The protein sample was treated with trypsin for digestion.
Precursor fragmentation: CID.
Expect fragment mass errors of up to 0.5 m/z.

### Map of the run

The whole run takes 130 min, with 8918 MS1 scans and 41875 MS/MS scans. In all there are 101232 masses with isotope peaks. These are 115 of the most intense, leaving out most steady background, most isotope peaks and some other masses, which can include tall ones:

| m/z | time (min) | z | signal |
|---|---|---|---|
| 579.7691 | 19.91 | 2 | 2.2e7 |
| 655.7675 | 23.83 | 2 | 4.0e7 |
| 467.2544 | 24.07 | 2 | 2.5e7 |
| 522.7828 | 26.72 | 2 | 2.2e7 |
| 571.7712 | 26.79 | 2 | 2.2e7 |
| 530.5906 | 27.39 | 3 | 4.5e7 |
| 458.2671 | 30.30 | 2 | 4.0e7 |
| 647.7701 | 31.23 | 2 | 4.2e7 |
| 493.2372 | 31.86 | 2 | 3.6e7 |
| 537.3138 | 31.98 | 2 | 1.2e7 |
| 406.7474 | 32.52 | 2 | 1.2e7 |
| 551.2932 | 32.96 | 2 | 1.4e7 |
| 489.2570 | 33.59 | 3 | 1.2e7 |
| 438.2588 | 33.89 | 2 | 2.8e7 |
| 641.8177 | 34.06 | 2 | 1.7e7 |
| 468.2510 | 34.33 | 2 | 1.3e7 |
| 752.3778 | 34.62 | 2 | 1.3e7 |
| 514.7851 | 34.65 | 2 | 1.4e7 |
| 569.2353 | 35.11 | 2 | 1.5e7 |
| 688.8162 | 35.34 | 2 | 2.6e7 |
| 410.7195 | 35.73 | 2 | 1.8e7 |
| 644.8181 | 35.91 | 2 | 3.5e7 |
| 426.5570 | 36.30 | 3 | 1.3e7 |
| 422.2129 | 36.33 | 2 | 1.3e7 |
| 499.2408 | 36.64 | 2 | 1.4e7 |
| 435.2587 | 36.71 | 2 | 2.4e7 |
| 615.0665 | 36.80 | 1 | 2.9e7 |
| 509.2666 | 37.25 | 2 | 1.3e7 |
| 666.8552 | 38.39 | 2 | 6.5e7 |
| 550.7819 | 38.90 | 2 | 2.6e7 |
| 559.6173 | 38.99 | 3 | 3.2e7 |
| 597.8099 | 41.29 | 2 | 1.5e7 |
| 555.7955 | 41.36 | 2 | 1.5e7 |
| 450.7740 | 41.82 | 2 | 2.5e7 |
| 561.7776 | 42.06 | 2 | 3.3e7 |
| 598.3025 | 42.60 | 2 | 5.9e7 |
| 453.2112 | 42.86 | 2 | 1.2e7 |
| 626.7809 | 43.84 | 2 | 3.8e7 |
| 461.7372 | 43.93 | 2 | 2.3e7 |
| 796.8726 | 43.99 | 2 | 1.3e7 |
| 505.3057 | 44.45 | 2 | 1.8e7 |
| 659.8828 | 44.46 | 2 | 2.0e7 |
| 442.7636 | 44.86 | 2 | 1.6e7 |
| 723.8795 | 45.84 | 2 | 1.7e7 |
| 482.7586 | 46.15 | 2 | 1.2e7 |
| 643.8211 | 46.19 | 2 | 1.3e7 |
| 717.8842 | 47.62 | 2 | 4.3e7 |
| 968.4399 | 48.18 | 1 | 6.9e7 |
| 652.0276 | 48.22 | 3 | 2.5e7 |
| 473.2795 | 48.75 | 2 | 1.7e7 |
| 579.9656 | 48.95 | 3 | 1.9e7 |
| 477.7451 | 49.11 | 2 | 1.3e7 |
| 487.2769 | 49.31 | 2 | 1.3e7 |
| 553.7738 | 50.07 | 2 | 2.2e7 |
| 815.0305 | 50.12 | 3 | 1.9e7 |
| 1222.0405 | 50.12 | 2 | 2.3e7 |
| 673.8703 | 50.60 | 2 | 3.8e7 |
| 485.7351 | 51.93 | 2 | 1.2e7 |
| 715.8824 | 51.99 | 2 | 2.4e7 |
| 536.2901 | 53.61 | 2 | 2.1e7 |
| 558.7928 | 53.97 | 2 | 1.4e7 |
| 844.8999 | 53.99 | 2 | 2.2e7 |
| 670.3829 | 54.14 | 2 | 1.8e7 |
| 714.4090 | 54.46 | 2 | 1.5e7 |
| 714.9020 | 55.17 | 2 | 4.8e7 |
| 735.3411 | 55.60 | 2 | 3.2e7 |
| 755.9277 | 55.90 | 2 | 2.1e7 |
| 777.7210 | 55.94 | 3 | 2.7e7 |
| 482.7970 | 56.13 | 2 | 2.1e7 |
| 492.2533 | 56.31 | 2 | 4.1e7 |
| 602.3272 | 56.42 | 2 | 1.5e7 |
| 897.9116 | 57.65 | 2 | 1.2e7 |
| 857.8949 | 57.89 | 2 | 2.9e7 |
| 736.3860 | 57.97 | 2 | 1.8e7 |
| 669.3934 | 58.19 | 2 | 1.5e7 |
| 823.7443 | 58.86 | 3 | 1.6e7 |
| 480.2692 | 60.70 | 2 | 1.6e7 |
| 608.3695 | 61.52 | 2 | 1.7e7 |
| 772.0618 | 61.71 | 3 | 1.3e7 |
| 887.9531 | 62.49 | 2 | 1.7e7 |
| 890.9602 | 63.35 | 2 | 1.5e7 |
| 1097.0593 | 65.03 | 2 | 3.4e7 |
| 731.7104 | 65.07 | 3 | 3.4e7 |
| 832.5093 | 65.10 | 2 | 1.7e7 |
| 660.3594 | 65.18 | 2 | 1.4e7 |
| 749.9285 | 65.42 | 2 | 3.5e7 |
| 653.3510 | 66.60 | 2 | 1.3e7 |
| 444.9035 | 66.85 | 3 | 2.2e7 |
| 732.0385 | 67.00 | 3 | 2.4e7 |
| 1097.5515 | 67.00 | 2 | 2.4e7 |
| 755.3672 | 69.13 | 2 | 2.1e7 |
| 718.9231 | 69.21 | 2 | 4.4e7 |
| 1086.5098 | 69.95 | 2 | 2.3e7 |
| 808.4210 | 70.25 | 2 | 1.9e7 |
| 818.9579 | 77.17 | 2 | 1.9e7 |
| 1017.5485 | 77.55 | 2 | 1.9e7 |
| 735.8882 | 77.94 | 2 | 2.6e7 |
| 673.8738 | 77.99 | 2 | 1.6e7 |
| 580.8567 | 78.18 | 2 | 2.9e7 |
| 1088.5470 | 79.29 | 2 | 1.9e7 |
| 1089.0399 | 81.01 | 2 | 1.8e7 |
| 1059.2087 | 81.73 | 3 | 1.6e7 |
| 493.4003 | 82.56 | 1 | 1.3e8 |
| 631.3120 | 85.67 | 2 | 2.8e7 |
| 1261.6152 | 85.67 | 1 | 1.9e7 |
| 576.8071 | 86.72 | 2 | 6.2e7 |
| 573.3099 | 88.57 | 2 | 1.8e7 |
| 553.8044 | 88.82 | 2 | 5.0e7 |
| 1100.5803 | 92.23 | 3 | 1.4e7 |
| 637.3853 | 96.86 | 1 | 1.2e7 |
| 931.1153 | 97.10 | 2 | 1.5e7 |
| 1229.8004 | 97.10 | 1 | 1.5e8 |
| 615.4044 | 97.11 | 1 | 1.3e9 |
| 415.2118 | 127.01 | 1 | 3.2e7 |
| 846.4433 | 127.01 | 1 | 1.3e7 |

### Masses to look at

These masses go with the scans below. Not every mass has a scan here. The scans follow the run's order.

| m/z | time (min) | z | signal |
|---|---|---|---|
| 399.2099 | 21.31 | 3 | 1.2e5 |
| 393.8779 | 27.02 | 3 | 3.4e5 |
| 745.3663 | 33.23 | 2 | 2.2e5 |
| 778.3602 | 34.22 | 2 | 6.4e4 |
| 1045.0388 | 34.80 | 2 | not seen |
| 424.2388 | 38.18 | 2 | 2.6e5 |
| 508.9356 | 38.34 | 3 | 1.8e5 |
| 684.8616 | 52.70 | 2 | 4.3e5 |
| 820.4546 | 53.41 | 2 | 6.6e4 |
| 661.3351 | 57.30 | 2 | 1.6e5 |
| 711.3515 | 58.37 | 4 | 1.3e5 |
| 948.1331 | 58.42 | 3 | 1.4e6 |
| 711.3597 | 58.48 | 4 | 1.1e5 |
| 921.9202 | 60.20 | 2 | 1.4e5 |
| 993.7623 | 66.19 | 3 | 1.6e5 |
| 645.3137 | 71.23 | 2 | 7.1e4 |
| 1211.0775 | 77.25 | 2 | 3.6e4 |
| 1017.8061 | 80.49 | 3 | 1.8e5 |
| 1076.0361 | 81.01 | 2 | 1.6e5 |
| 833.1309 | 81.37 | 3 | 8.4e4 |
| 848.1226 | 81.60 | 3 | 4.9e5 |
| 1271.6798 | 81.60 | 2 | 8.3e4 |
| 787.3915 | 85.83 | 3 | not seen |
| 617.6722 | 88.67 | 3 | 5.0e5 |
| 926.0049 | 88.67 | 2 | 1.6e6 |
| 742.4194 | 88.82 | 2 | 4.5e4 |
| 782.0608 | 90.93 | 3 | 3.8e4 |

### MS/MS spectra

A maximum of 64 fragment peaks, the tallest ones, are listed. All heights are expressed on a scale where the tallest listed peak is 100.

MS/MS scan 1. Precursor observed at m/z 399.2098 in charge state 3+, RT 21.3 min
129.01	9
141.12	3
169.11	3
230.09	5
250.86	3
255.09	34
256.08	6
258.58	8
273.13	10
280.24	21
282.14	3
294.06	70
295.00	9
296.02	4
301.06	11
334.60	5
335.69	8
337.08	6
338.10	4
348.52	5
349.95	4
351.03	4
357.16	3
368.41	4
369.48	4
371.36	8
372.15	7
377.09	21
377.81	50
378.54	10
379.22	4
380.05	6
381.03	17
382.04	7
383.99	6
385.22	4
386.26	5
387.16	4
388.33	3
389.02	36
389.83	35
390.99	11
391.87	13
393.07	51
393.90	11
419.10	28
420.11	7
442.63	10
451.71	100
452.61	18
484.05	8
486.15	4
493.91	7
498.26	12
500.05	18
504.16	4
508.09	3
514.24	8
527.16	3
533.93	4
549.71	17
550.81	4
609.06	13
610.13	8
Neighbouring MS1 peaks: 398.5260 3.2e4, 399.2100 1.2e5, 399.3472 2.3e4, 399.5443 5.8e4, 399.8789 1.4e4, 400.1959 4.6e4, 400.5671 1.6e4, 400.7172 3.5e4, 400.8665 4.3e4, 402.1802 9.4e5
Peptide call: PAIHPATVDM(+15.99)K 99%
Explained peaks: 129.01 -> y1-H2O; 169.11 -> b2; 282.14 -> b3; 294.06 -> y2; 389.02 -> y7 2+; 393.07 -> parent-H2O 3+; 419.10 -> b4; 420.11 -> b4 iso1; 442.63 -> b9-H2O 2+; 451.71 -> b9 2+; 498.26 -> b5-H2O; 508.09 -> y4; 549.71 -> y10 2+; 609.06 -> y5

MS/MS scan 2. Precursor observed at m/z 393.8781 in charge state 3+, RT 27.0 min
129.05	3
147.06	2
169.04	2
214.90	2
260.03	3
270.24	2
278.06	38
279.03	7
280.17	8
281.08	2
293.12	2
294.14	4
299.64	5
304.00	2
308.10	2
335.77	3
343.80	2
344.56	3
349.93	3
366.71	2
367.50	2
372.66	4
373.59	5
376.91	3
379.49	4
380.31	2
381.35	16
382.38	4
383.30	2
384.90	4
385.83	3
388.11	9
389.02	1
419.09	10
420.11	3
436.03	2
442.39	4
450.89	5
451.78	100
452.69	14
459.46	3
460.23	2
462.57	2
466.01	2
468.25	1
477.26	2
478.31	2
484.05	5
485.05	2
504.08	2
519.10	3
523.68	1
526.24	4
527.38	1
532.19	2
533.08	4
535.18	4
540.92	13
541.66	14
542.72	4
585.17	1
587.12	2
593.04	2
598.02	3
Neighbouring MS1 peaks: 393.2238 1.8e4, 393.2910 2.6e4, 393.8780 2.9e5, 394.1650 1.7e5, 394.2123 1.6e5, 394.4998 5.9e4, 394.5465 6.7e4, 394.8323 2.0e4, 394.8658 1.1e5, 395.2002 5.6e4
Compared with scan 1, the neutral mass is about 16.00 Da lighter. Shared peaks include scan 1's b4 and b9 2+. Shifted by that mass, divided by the ion's charge: scan 1's y2 to 278.06, y7 2+ to 381.35, y10 2+ to 541.66.
Peptide call: PAIHPATVDMK 98%
Explained peaks: 278.06 -> y2; 381.35 -> y7 2+; 388.11 -> parent-H2O 3+; 419.09 -> b4; 420.11 -> b4 iso1; 451.78 -> b9 2+; 541.66 -> y10 2+

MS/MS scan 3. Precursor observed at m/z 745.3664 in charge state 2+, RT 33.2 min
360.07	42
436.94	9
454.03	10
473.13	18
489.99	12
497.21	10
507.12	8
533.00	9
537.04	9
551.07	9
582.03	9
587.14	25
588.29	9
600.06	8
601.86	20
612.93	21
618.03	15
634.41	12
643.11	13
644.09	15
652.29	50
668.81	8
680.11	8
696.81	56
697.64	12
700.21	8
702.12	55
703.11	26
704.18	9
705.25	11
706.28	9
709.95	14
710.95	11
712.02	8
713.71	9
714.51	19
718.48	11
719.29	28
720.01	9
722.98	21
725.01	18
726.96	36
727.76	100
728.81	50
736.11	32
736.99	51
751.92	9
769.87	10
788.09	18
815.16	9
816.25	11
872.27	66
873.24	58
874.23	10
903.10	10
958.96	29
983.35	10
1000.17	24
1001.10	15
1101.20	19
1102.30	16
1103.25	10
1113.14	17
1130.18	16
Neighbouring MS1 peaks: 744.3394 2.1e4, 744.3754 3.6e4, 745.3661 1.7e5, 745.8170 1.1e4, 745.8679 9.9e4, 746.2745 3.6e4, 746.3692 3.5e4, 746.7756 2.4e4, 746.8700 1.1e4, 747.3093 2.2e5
Peptide call: GETTTQGLDNLGQR 99%
Explained peaks: 360.07 -> y3; 473.13 -> y4; 489.99 -> b5; 551.07 -> y10 2+; 587.14 -> y5; 588.29 -> y5 iso1; 600.06 -> b6-H2O; 601.86 -> y11 2+; 618.03 -> b6; 652.29 -> y12 2+; 702.12 -> y6; 703.11 -> y6 iso1; 736.11 -> parent-H2O 2+; 736.99 -> parent-NH3 2+; 788.09 -> b8; 815.16 -> y7; 872.27 -> y8; 903.10 -> b9; 1000.17 -> y9 or b10-NH3; 1101.20 -> y10; 1102.30 -> y10 iso1; 1130.18 -> b11

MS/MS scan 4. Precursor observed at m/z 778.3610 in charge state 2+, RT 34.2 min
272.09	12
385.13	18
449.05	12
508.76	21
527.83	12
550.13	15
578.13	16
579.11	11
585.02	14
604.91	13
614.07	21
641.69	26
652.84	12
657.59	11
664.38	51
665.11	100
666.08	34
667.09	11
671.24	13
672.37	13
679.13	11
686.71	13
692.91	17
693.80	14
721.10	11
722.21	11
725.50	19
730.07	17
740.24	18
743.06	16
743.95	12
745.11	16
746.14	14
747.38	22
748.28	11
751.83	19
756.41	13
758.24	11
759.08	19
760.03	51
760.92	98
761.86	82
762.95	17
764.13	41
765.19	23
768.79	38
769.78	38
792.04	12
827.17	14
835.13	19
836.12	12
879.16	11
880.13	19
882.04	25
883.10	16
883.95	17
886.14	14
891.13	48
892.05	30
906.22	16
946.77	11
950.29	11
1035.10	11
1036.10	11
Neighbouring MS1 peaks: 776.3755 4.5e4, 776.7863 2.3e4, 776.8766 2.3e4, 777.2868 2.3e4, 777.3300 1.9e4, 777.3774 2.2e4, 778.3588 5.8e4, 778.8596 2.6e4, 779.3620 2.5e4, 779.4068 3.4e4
Peptide call: LDEYEAAVSESNTK 99%
Explained peaks: 449.05 -> y4; 578.13 -> y5; 664.38 -> y12 2+; 665.11 -> y6; 666.08 -> y6 iso1; 721.10 -> b6; 764.13 -> y7; 765.19 -> y7 iso1; 792.04 -> b7; 835.13 -> y8; 836.12 -> y8 iso1; 891.13 -> b8; 892.05 -> b8 iso1; 906.22 -> y9; 1035.10 -> y10

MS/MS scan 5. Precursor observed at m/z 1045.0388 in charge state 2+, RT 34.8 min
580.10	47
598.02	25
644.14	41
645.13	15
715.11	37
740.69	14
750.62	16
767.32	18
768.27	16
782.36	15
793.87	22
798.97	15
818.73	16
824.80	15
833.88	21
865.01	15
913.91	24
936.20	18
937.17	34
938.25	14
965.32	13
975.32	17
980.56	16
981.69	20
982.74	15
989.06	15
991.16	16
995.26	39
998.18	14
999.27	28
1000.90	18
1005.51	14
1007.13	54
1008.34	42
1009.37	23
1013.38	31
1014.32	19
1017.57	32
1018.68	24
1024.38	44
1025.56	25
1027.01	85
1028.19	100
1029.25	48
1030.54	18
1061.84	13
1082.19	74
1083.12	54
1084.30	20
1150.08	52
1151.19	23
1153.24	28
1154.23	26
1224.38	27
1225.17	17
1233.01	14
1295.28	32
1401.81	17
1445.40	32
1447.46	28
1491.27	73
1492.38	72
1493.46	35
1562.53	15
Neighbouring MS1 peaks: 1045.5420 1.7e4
Peptide call: VGAGGGGAAPVAAAPAGAAAPAAEEK 80%
Explained peaks: 580.10 -> b9-H2O; 598.02 -> b9; 644.14 -> y6; 645.13 -> y6 iso1; 715.11 -> y7; 865.01 -> b12; 936.20 -> b13; 989.06 -> b14-H2O; 995.26 -> y25 2+; 1007.13 -> b14; 1082.19 -> y12; 1083.12 -> y12 iso1; 1153.24 -> y13; 1154.23 -> y13 iso1; 1224.38 -> y14; 1295.28 -> y15; 1445.40 -> b20; 1562.53 -> y18

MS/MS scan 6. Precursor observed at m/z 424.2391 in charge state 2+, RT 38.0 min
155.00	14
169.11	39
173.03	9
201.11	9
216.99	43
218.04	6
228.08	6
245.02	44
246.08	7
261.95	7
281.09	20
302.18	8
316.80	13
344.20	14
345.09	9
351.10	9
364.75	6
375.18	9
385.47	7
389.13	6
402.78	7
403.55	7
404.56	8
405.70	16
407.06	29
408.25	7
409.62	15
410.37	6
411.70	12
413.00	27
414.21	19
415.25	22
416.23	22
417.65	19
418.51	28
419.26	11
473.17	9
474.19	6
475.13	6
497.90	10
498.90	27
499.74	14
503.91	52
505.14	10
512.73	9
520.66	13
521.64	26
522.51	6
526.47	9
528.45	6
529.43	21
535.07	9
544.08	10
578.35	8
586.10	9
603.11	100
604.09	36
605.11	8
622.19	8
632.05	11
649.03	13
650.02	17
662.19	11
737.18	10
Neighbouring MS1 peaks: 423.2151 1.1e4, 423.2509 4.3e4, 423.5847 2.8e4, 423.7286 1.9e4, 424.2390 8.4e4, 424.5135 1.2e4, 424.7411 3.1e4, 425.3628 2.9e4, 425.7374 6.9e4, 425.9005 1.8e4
Peptide call: no confident match

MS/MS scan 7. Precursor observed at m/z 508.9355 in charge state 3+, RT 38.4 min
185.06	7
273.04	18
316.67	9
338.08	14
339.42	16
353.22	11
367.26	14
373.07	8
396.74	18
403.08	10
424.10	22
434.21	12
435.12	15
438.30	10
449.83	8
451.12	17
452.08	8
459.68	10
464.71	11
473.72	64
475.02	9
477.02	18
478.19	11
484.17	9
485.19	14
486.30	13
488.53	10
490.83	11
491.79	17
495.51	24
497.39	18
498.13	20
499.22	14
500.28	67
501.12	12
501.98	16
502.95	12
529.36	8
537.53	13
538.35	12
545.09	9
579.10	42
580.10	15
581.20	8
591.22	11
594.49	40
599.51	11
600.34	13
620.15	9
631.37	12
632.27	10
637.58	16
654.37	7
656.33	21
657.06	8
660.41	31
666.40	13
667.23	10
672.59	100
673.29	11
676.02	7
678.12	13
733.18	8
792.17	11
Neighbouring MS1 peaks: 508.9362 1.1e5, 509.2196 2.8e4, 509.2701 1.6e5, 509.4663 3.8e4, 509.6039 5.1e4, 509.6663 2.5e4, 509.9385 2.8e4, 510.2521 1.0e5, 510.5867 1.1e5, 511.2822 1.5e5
Peptide call: EGHAPGAINVQIYR 99%
Explained peaks: 338.08 -> y2; 367.26 -> b8 2+; 424.10 -> b9 2+; 451.12 -> y3; 473.72 -> b10 2+; 537.53 -> b11 2+; 579.10 -> y4; 580.10 -> y4 iso1; 594.49 -> b12 2+; 620.15 -> b7; 676.02 -> b13 2+; 678.12 -> y5; 733.18 -> b8; 792.17 -> y6

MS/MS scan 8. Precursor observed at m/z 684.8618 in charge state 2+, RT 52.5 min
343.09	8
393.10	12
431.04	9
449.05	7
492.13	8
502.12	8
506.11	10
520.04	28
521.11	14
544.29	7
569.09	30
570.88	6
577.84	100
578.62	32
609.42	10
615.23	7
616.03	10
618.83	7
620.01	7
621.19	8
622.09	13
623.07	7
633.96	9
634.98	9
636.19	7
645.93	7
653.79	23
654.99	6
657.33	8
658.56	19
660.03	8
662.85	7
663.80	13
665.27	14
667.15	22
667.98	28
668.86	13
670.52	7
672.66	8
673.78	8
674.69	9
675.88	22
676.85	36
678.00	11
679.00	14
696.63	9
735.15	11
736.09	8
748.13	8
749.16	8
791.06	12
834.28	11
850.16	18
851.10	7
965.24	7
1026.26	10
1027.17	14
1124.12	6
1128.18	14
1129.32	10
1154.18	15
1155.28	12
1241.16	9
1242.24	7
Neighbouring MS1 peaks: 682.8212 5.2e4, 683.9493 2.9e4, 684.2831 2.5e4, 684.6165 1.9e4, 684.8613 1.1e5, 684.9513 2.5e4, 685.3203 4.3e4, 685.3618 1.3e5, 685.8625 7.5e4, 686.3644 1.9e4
Peptide call: TIQDYNQLFVK 99%
Explained peaks: 343.09 -> b3; 393.10 -> y3; 506.11 -> y4; 577.84 -> y9 2+; 621.19 -> b5; 675.88 -> parent-H2O 2+; 735.15 -> b6; 748.13 -> y6; 1026.26 -> y8

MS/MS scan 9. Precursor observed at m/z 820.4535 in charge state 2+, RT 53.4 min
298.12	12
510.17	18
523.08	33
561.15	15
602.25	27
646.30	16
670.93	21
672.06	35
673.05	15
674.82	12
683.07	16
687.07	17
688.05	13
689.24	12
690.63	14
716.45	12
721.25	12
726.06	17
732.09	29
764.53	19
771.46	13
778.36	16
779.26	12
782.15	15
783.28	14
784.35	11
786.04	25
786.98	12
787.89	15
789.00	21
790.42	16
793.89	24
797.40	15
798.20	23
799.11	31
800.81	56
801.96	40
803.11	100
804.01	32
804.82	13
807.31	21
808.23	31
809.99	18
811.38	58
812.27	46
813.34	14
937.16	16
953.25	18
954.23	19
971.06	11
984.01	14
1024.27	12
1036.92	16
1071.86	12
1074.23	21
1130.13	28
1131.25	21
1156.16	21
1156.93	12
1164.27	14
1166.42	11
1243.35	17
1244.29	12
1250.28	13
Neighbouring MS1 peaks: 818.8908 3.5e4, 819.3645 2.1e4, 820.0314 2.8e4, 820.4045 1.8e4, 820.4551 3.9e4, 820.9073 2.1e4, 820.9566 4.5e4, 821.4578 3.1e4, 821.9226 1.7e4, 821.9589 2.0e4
Peptide call: unassigned

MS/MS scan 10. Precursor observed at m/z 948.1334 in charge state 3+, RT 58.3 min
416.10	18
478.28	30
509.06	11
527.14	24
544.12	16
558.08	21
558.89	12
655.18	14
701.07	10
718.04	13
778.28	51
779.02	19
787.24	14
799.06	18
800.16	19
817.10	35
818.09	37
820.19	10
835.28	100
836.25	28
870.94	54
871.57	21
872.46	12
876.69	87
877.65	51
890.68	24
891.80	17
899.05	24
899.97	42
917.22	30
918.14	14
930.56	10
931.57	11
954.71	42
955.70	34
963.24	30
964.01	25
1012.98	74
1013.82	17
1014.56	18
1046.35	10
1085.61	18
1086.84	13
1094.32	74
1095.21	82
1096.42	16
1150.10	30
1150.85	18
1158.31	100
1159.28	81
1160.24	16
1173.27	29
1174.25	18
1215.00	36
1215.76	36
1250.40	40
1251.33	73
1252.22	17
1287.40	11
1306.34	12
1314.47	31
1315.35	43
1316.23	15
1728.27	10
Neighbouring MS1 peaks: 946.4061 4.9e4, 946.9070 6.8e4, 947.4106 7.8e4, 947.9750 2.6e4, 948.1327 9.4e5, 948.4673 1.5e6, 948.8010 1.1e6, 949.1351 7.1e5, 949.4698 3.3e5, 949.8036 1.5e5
Peptide call: TLQALQYVQQNPDEVC(+57.02)PAGWKPGDK 99%
Explained peaks: 416.10 -> y4; 478.28 -> y9 2+; 527.14 -> b5; 544.12 -> y5; 655.18 -> b6; 778.28 -> y14 2+; 787.24 -> y7; 835.28 -> y15 2+; 876.69 -> y23 3+; 963.24 -> y17 2+; 1012.98 -> y18 2+; 1085.61 -> y19-H2O 2+; 1094.32 -> y19 2+; 1158.31 -> y20 2+; 1215.00 -> y21 2+; 1250.40 -> y22 2+; 1314.47 -> y23 2+

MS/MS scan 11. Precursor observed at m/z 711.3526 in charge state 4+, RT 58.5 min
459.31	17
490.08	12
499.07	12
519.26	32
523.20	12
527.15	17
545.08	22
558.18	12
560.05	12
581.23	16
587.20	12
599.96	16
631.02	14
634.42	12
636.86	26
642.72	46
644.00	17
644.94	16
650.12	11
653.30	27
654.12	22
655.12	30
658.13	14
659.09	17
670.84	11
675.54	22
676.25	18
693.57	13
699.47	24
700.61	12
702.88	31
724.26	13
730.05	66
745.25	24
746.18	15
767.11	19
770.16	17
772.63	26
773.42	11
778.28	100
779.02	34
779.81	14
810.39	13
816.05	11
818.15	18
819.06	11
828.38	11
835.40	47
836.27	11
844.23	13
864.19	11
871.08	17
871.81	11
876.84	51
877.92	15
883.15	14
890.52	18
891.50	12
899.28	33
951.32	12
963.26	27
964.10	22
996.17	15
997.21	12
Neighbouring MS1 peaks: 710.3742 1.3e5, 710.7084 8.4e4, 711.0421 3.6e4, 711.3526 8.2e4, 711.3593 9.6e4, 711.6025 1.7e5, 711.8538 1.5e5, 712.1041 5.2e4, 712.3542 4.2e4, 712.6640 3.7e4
Same neutral mass as scan 10, at another charge and at about the same time. Recurring here: scan 10's b5, b6, y14 2+, y15 2+, y17 2+ and y23 3+.
Peptide call: TLQALQYVQQNPDEVC(+57.02)PAGWKPGDK 90%
Explained peaks: 519.26 -> y14 3+; 527.15 -> b5; 642.72 -> y17 3+; 655.12 -> b6; 778.28 -> y14 2+; 818.15 -> b7; 819.06 -> b7 iso1; 835.40 -> y15 2+; 864.19 -> b15 2+; 876.84 -> y23 3+; 899.28 -> y16 2+; 963.26 -> y17 2+

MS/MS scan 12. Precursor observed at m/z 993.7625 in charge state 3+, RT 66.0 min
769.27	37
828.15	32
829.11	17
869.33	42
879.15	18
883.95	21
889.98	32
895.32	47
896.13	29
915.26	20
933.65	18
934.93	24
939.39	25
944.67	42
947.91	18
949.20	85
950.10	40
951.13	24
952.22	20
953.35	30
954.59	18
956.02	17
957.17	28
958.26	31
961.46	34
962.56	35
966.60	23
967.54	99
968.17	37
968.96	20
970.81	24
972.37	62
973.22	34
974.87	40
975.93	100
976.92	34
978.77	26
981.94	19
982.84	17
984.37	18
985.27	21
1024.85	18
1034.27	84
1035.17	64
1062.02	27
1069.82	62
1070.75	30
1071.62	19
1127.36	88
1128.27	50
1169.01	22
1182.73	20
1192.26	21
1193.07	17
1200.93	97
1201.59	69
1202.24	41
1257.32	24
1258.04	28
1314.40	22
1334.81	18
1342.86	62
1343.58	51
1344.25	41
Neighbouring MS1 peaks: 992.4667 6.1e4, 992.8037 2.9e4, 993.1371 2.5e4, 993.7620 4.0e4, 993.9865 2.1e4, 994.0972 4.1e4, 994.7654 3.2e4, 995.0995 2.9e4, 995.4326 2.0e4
Peptide call: FFGNLM(+15.99)DAGLC(+57.02)SIC(+57.02)GEESFGTGSDHVR 99%
Explained peaks: 769.27 -> y14 2+; 828.15 -> y8; 829.11 -> y8 iso1; 869.33 -> y16 2+; 1069.82 -> y20 2+; 1127.36 -> y21 2+; 1200.93 -> y22 2+; 1258.04 -> y23 2+

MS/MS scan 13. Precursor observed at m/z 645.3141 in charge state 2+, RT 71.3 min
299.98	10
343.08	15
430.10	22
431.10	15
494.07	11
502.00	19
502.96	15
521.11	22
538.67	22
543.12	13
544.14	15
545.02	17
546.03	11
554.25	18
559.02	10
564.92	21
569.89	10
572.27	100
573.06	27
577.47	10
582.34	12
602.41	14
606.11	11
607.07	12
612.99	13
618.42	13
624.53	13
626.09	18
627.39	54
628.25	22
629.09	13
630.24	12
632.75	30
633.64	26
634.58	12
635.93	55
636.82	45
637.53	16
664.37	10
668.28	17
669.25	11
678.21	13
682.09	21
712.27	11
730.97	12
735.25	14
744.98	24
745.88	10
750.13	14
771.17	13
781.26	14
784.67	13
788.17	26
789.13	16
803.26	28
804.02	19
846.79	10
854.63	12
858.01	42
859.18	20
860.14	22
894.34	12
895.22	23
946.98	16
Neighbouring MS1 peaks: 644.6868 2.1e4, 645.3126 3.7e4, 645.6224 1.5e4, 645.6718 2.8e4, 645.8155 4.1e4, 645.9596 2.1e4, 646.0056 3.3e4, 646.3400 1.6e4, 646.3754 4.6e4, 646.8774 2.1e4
Peptide call: (+42.01)-GSLMAGWDSPVK 99%
Explained peaks: 299.98 -> b3; 343.08 -> y3; 430.10 -> y4; 502.00 -> b5; 545.02 -> y5; 559.02 -> b6; 635.93 -> parent-H2O 2+; 771.17 -> y7-NH3; 788.17 -> y7; 789.13 -> y7 iso1; 859.18 -> y8; 860.14 -> b8

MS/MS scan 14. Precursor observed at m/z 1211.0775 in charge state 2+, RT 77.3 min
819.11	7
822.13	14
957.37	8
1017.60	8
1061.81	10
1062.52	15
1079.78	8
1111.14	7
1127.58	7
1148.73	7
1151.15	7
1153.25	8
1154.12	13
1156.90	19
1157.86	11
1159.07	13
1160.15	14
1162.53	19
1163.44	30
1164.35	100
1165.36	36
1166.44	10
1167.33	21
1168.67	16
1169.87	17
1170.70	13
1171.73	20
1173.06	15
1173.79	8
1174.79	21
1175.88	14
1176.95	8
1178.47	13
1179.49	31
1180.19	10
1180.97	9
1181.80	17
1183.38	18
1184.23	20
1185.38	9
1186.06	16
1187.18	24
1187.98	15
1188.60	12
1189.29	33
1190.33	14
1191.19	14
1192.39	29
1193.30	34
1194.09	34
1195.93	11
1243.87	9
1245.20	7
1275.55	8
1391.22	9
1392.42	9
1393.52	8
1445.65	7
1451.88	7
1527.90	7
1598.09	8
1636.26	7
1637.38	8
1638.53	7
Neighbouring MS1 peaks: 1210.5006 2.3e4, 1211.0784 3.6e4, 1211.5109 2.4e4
Peptide call: DM(+15.99)LYNQTFNLDQVSFAAEGIK via the M+1 peak 15%; else DM(+15.99)LYNQTFNLDQVSFAAEGLK via the M+1 peak 15%
Explained peaks, taking the likeliest candidate: 1079.78 -> y19 2+; 1153.25 -> y20 2+; 1164.35 -> y11; 1165.36 -> y11 iso1

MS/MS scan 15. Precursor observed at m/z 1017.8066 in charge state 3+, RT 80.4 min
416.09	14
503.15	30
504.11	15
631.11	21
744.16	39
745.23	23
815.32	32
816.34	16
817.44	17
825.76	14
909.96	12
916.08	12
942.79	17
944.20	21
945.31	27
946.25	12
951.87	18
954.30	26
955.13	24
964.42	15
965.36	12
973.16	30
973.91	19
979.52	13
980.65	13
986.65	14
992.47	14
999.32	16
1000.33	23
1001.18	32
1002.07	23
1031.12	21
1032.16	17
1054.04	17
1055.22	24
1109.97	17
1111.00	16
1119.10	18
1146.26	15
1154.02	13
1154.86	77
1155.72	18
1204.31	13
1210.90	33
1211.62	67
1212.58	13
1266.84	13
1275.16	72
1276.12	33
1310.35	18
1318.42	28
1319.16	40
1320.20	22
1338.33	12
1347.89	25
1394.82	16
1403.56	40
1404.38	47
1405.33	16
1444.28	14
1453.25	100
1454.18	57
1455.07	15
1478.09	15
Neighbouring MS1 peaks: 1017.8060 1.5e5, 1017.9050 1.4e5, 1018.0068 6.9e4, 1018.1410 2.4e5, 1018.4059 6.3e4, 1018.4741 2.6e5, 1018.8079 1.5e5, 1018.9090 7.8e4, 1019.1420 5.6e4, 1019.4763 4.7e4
Peptide call: HFDC(+57.02)AADYQNEAEVGEALSEAIQSGLVK 99%
Explained peaks: 416.09 -> y4; 503.15 -> y5; 631.11 -> b5 or y6; 744.16 -> y7; 745.23 -> y7 iso1; 815.32 -> y8; 816.34 -> y8 iso1; 825.76 -> b14 2+; 909.96 -> b16-H2O 2+; 944.20 -> y9; 945.31 -> b17-H2O 2+; 954.30 -> b17 2+; 1119.10 -> b20 2+; 1154.86 -> b21 2+; 1204.31 -> b10-H2O; 1210.90 -> b22 2+ or y23 2+; 1275.16 -> b23 2+; 1318.42 -> b24 2+; 1403.56 -> b26 2+; 1404.38 -> b12-H2O; 1405.33 -> b12-H2O iso1; 1453.25 -> b27 2+

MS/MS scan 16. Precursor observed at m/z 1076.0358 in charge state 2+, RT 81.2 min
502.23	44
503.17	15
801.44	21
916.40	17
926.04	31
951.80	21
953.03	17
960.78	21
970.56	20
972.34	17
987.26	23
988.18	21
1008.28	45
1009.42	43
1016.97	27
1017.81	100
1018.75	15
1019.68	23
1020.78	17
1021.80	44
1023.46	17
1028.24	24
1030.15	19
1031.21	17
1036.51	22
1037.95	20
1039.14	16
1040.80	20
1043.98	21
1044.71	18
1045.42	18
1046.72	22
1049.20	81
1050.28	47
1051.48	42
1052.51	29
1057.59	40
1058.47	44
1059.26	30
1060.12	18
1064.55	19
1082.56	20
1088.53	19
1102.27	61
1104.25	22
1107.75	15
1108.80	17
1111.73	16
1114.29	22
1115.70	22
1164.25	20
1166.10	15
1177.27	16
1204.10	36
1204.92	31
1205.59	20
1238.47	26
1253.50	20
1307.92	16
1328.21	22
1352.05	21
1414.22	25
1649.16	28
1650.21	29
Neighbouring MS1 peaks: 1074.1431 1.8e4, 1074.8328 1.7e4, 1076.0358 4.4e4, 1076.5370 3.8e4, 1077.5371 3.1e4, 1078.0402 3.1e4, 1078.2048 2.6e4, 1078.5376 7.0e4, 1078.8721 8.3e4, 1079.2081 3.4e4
Peptide call: KFLLPAMWDPQSSAC(+57.02)STLV 90%
Explained peaks: 502.23 -> b4; 503.17 -> b4 iso1; 801.44 -> b7; 987.26 -> b8; 1049.20 -> y10; 1050.28 -> y10 iso1; 1102.27 -> b9; 1164.25 -> y11

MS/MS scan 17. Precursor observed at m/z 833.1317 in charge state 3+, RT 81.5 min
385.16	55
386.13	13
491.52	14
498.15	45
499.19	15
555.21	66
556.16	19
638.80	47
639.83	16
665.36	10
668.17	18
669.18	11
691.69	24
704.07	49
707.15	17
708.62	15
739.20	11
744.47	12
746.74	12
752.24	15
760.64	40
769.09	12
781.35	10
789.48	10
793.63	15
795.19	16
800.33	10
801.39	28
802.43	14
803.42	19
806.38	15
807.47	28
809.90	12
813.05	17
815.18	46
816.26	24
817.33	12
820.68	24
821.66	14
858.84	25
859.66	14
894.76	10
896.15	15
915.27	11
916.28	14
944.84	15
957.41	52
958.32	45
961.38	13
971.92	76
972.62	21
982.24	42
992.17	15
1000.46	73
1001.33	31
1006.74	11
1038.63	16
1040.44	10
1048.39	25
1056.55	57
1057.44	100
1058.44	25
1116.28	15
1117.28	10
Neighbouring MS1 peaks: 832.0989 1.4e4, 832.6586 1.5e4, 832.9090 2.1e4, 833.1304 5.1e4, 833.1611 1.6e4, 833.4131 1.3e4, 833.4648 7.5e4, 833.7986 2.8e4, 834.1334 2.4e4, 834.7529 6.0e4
Peptide call: IPEKPTC(+57.02)LVELTGYDLIGLPLR 90%
Explained peaks: 385.16 -> y3; 386.13 -> y3 iso1; 498.15 -> y4; 499.19 -> y4 iso1; 555.21 -> y5; 556.16 -> y5 iso1; 668.17 -> y6; 781.35 -> y7; 801.39 -> b14 2+; 858.84 -> b15 2+; 915.27 -> b16 2+; 971.92 -> b17 2+; 1000.46 -> b18 2+; 1038.63 -> b9; 1057.44 -> b19 2+

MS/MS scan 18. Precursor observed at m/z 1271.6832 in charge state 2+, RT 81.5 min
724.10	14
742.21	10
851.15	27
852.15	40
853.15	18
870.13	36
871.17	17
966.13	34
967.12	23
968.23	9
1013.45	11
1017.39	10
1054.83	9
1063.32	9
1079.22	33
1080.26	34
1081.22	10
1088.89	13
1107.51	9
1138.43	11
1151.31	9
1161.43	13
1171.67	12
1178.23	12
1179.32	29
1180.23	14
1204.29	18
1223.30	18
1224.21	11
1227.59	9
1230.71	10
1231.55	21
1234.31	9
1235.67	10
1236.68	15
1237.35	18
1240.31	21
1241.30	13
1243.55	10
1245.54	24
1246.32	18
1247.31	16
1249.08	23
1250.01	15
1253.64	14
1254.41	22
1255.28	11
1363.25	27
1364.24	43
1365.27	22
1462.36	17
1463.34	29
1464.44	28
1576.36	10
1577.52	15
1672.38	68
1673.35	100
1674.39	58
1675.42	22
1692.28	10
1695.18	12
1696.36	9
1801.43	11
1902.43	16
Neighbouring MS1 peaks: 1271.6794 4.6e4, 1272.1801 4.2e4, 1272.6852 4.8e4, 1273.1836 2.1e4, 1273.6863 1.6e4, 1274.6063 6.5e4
Peptide call: AAVSALQTQPIVNAVIDGDDIIYR 99%
Explained peaks: 724.10 -> b8-H2O; 742.21 -> b8; 851.15 -> y7; 852.15 -> b9-H2O; 870.13 -> b9; 871.17 -> b9 iso1; 966.13 -> y8; 1063.32 -> b11-NH3; 1079.22 -> y9; 1080.26 -> b11; 1081.22 -> b11 iso1; 1107.51 -> y20 2+; 1161.43 -> b12-H2O; 1178.23 -> y10; 1179.32 -> b12; 1180.23 -> b12 iso1; 1363.25 -> y12; 1462.36 -> y13

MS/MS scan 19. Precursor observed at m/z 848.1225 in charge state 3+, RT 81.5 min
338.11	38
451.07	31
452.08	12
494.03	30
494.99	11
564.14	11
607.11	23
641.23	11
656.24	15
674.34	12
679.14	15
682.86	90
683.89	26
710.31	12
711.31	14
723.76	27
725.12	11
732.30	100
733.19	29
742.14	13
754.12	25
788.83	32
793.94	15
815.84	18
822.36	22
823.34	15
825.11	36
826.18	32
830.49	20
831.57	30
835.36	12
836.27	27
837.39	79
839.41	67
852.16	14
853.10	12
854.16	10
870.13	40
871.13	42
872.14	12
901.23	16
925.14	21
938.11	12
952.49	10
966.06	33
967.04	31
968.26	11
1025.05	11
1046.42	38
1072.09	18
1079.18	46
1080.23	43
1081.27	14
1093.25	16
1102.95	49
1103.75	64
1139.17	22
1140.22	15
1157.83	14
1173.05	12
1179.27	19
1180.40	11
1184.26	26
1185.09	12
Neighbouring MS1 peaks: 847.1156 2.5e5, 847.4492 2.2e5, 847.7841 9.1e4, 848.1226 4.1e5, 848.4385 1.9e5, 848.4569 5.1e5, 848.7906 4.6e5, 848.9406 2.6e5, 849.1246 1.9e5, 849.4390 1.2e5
Same neutral mass as scan 18, at another charge and at about the same time. Shared peaks include scan 18's b8, b9, b12, y8 and y9.
Peptide call: AAVSALQTQPIVNAVIDGDDIIYR 99%
Explained peaks: 338.11 -> y2; 451.07 -> y3; 452.08 -> y3 iso1; 564.14 -> y4; 641.23 -> b7; 679.14 -> y5; 682.86 -> b14 2+; 725.12 -> b8-NH3; 732.30 -> b15 2+; 742.14 -> b8; 788.83 -> b16 2+; 793.94 -> y6; 837.39 -> b17-H2O 2+ or y15 2+; 852.16 -> b9-H2O; 870.13 -> b9; 966.06 -> y8; 1046.42 -> b21 2+; 1072.09 -> y19 2+; 1079.18 -> y9; 1102.95 -> b22 2+; 1179.27 -> b12; 1180.40 -> b12 iso1; 1184.26 -> b23 2+

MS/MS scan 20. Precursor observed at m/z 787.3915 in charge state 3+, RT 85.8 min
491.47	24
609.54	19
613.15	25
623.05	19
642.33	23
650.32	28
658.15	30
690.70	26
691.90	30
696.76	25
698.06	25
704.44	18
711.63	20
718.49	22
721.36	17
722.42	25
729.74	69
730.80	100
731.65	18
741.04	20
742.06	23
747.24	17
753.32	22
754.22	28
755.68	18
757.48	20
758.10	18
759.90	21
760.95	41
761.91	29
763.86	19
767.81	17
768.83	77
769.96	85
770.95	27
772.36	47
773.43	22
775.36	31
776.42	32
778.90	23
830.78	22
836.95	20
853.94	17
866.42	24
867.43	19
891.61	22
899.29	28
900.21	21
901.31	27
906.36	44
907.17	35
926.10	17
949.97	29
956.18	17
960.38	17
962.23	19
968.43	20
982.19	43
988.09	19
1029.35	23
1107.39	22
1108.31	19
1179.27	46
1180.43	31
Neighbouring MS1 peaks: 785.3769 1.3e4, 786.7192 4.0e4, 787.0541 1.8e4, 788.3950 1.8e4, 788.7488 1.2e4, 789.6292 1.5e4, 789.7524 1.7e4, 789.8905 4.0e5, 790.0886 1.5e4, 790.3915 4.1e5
Peptide call: GINFLM(+15.99)GDLDASQGALQYFGVK 60%
Explained peaks: 613.15 -> y5; 718.49 -> b14 2+; 956.18 -> b18 2+ or y18-H2O 2+

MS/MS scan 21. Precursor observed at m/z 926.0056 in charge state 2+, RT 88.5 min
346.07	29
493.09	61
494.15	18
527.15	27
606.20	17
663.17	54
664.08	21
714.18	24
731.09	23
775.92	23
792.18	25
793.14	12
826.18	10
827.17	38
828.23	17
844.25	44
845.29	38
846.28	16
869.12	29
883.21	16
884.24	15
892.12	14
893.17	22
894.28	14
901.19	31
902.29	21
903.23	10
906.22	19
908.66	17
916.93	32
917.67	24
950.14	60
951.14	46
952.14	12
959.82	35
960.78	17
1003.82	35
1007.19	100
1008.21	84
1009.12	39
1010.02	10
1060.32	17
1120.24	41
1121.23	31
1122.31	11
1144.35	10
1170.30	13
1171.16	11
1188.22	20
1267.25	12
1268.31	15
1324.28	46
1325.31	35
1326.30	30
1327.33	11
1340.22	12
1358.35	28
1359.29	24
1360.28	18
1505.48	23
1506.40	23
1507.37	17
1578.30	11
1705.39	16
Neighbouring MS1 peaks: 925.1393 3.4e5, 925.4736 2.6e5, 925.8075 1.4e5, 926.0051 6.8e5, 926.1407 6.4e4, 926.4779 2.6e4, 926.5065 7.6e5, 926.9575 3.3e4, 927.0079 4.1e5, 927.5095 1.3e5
Peptide call: SNVLLGFLGGTEGLFAQK 99%
Explained peaks: 346.07 -> y3; 493.09 -> y4; 494.15 -> y4 iso1; 527.15 -> b5; 606.20 -> y5; 663.17 -> y6; 664.08 -> y6 iso1; 714.18 -> b7-NH3; 731.09 -> b7; 775.92 -> y15 2+; 792.18 -> y7; 793.14 -> y7 iso1; 826.18 -> b8-H2O; 827.17 -> b8-NH3; 828.23 -> b8-NH3 iso1; 844.25 -> b8; 883.21 -> b9-H2O; 893.17 -> y8; 894.28 -> y8 iso1; 901.19 -> b9; 902.29 -> b9 iso1; 916.93 -> parent-H2O 2+; 950.14 -> y9; 951.14 -> y9 iso1; 1007.19 -> y10; 1120.24 -> y11; 1121.23 -> y11 iso1; 1170.30 -> b12-H2O; 1171.16 -> b12-H2O iso1; 1188.22 -> b12; 1267.25 -> y12; 1324.28 -> y13; 1325.31 -> y13 iso1; 1358.35 -> b14; 1359.29 -> b14 iso1; 1505.48 -> b15; 1506.40 -> b15 iso1

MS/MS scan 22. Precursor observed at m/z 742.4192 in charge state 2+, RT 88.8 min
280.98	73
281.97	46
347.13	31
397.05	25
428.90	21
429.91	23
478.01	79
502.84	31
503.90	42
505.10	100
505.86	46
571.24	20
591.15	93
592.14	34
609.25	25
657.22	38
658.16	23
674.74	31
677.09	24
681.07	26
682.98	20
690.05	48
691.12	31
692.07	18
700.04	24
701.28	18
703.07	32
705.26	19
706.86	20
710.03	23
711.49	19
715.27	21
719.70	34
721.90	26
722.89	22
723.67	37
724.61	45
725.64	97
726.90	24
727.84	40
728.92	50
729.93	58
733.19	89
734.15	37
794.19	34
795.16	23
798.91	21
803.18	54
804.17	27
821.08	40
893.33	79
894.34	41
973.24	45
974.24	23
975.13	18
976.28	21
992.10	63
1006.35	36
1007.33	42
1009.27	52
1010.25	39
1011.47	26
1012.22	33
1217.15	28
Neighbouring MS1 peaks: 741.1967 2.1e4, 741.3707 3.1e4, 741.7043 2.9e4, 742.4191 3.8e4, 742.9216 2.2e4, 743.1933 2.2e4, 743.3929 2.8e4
Peptide call: (-17.03)-QLASQGLLVIMTAR 90%
Explained peaks: 347.13 -> y3; 478.01 -> y4; 591.15 -> y5; 592.14 -> y5 iso1; 681.07 -> b7; 690.05 -> y6; 733.19 -> parent-H2O 2+; 794.19 -> b8; 803.18 -> y7; 804.17 -> y7 iso1; 893.33 -> b9; 894.34 -> b9 iso1; 973.24 -> y9; 974.24 -> y9 iso1; 1006.35 -> b10

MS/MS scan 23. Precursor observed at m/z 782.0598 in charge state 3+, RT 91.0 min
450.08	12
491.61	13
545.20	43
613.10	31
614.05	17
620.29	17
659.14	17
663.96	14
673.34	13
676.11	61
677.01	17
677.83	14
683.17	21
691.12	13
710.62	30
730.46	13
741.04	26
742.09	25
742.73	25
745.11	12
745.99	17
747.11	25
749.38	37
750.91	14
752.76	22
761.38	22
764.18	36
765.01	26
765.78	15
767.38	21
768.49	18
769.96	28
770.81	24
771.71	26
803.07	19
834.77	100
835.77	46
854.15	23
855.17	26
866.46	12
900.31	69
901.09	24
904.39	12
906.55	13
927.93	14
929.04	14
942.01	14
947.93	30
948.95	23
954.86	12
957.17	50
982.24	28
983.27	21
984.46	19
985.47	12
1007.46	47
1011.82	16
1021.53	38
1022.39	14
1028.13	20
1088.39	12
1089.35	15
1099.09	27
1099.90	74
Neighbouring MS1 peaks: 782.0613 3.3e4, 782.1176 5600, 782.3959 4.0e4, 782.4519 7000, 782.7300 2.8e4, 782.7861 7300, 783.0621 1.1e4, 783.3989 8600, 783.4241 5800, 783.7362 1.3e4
Peptide call: GINFLMGDLDASQGALQYFGVK 90%
Explained peaks: 450.08 -> y4; 545.20 -> b5; 613.10 -> y5; 659.14 -> b6-NH3; 676.11 -> b6; 677.01 -> b6 iso1; 741.04 -> y6; 745.99 -> b15 2+; 749.38 -> y14 2+; 834.77 -> y16 2+; 854.15 -> y7; 866.46 -> b17 2+; 900.31 -> y17 2+; 947.93 -> b18 2+ or y18-H2O 2+; 957.17 -> y18 2+; 982.24 -> y9; 983.27 -> y9 iso1; 1021.53 -> b19 2+; 1099.90 -> b21 2+

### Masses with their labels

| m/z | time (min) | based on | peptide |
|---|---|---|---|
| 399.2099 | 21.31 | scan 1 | PAIHPATVDM(+15.99)K |
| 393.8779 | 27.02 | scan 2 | PAIHPATVDMK |
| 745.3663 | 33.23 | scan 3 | GETTTQGLDNLGQR |
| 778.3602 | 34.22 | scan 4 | LDEYEAAVSESNTK |
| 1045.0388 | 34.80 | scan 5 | VGAGGGGAAPVAAAPAGAAAPAAEEK (uncertain) |
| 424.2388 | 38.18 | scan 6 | not assigned |
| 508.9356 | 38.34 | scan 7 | EGHAPGAINVQIYR |
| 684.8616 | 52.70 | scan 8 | TIQDYNQLFVK |
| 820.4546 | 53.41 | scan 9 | not assigned |
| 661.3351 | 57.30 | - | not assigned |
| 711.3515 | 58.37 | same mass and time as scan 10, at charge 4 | TLQALQYVQQNPDEVC(+57.02)PAGWKPGDK |
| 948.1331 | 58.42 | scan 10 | TLQALQYVQQNPDEVC(+57.02)PAGWKPGDK |
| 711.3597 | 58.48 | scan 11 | TLQALQYVQQNPDEVC(+57.02)PAGWKPGDK |
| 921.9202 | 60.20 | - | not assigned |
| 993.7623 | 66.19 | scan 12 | FFGNLM(+15.99)DAGLC(+57.02)SIC(+57.02)GEESFGTGSDHVR |
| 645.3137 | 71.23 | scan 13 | (+42.01)-GSLMAGWDSPVK |
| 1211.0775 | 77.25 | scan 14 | DM(+15.99)LYNQTFNLDQVSFAAEGIK via the M+1 peak (only a guess) |
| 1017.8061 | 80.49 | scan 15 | HFDC(+57.02)AADYQNEAEVGEALSEAIQSGLVK |
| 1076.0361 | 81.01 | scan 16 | KFLLPAMWDPQSSAC(+57.02)STLV |
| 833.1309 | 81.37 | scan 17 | IPEKPTC(+57.02)LVELTGYDLIGLPLR |
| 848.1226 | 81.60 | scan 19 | AAVSALQTQPIVNAVIDGDDIIYR |
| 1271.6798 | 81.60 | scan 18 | AAVSALQTQPIVNAVIDGDDIIYR |
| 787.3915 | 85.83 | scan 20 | GINFLM(+15.99)GDLDASQGALQYFGVK (uncertain) |
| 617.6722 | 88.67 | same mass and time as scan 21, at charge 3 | SNVLLGFLGGTEGLFAQK |
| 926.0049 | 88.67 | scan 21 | SNVLLGFLGGTEGLFAQK |
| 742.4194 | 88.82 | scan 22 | (-17.03)-QLASQGLLVIMTAR |
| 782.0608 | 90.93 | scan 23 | GINFLMGDLDASQGALQYFGVK |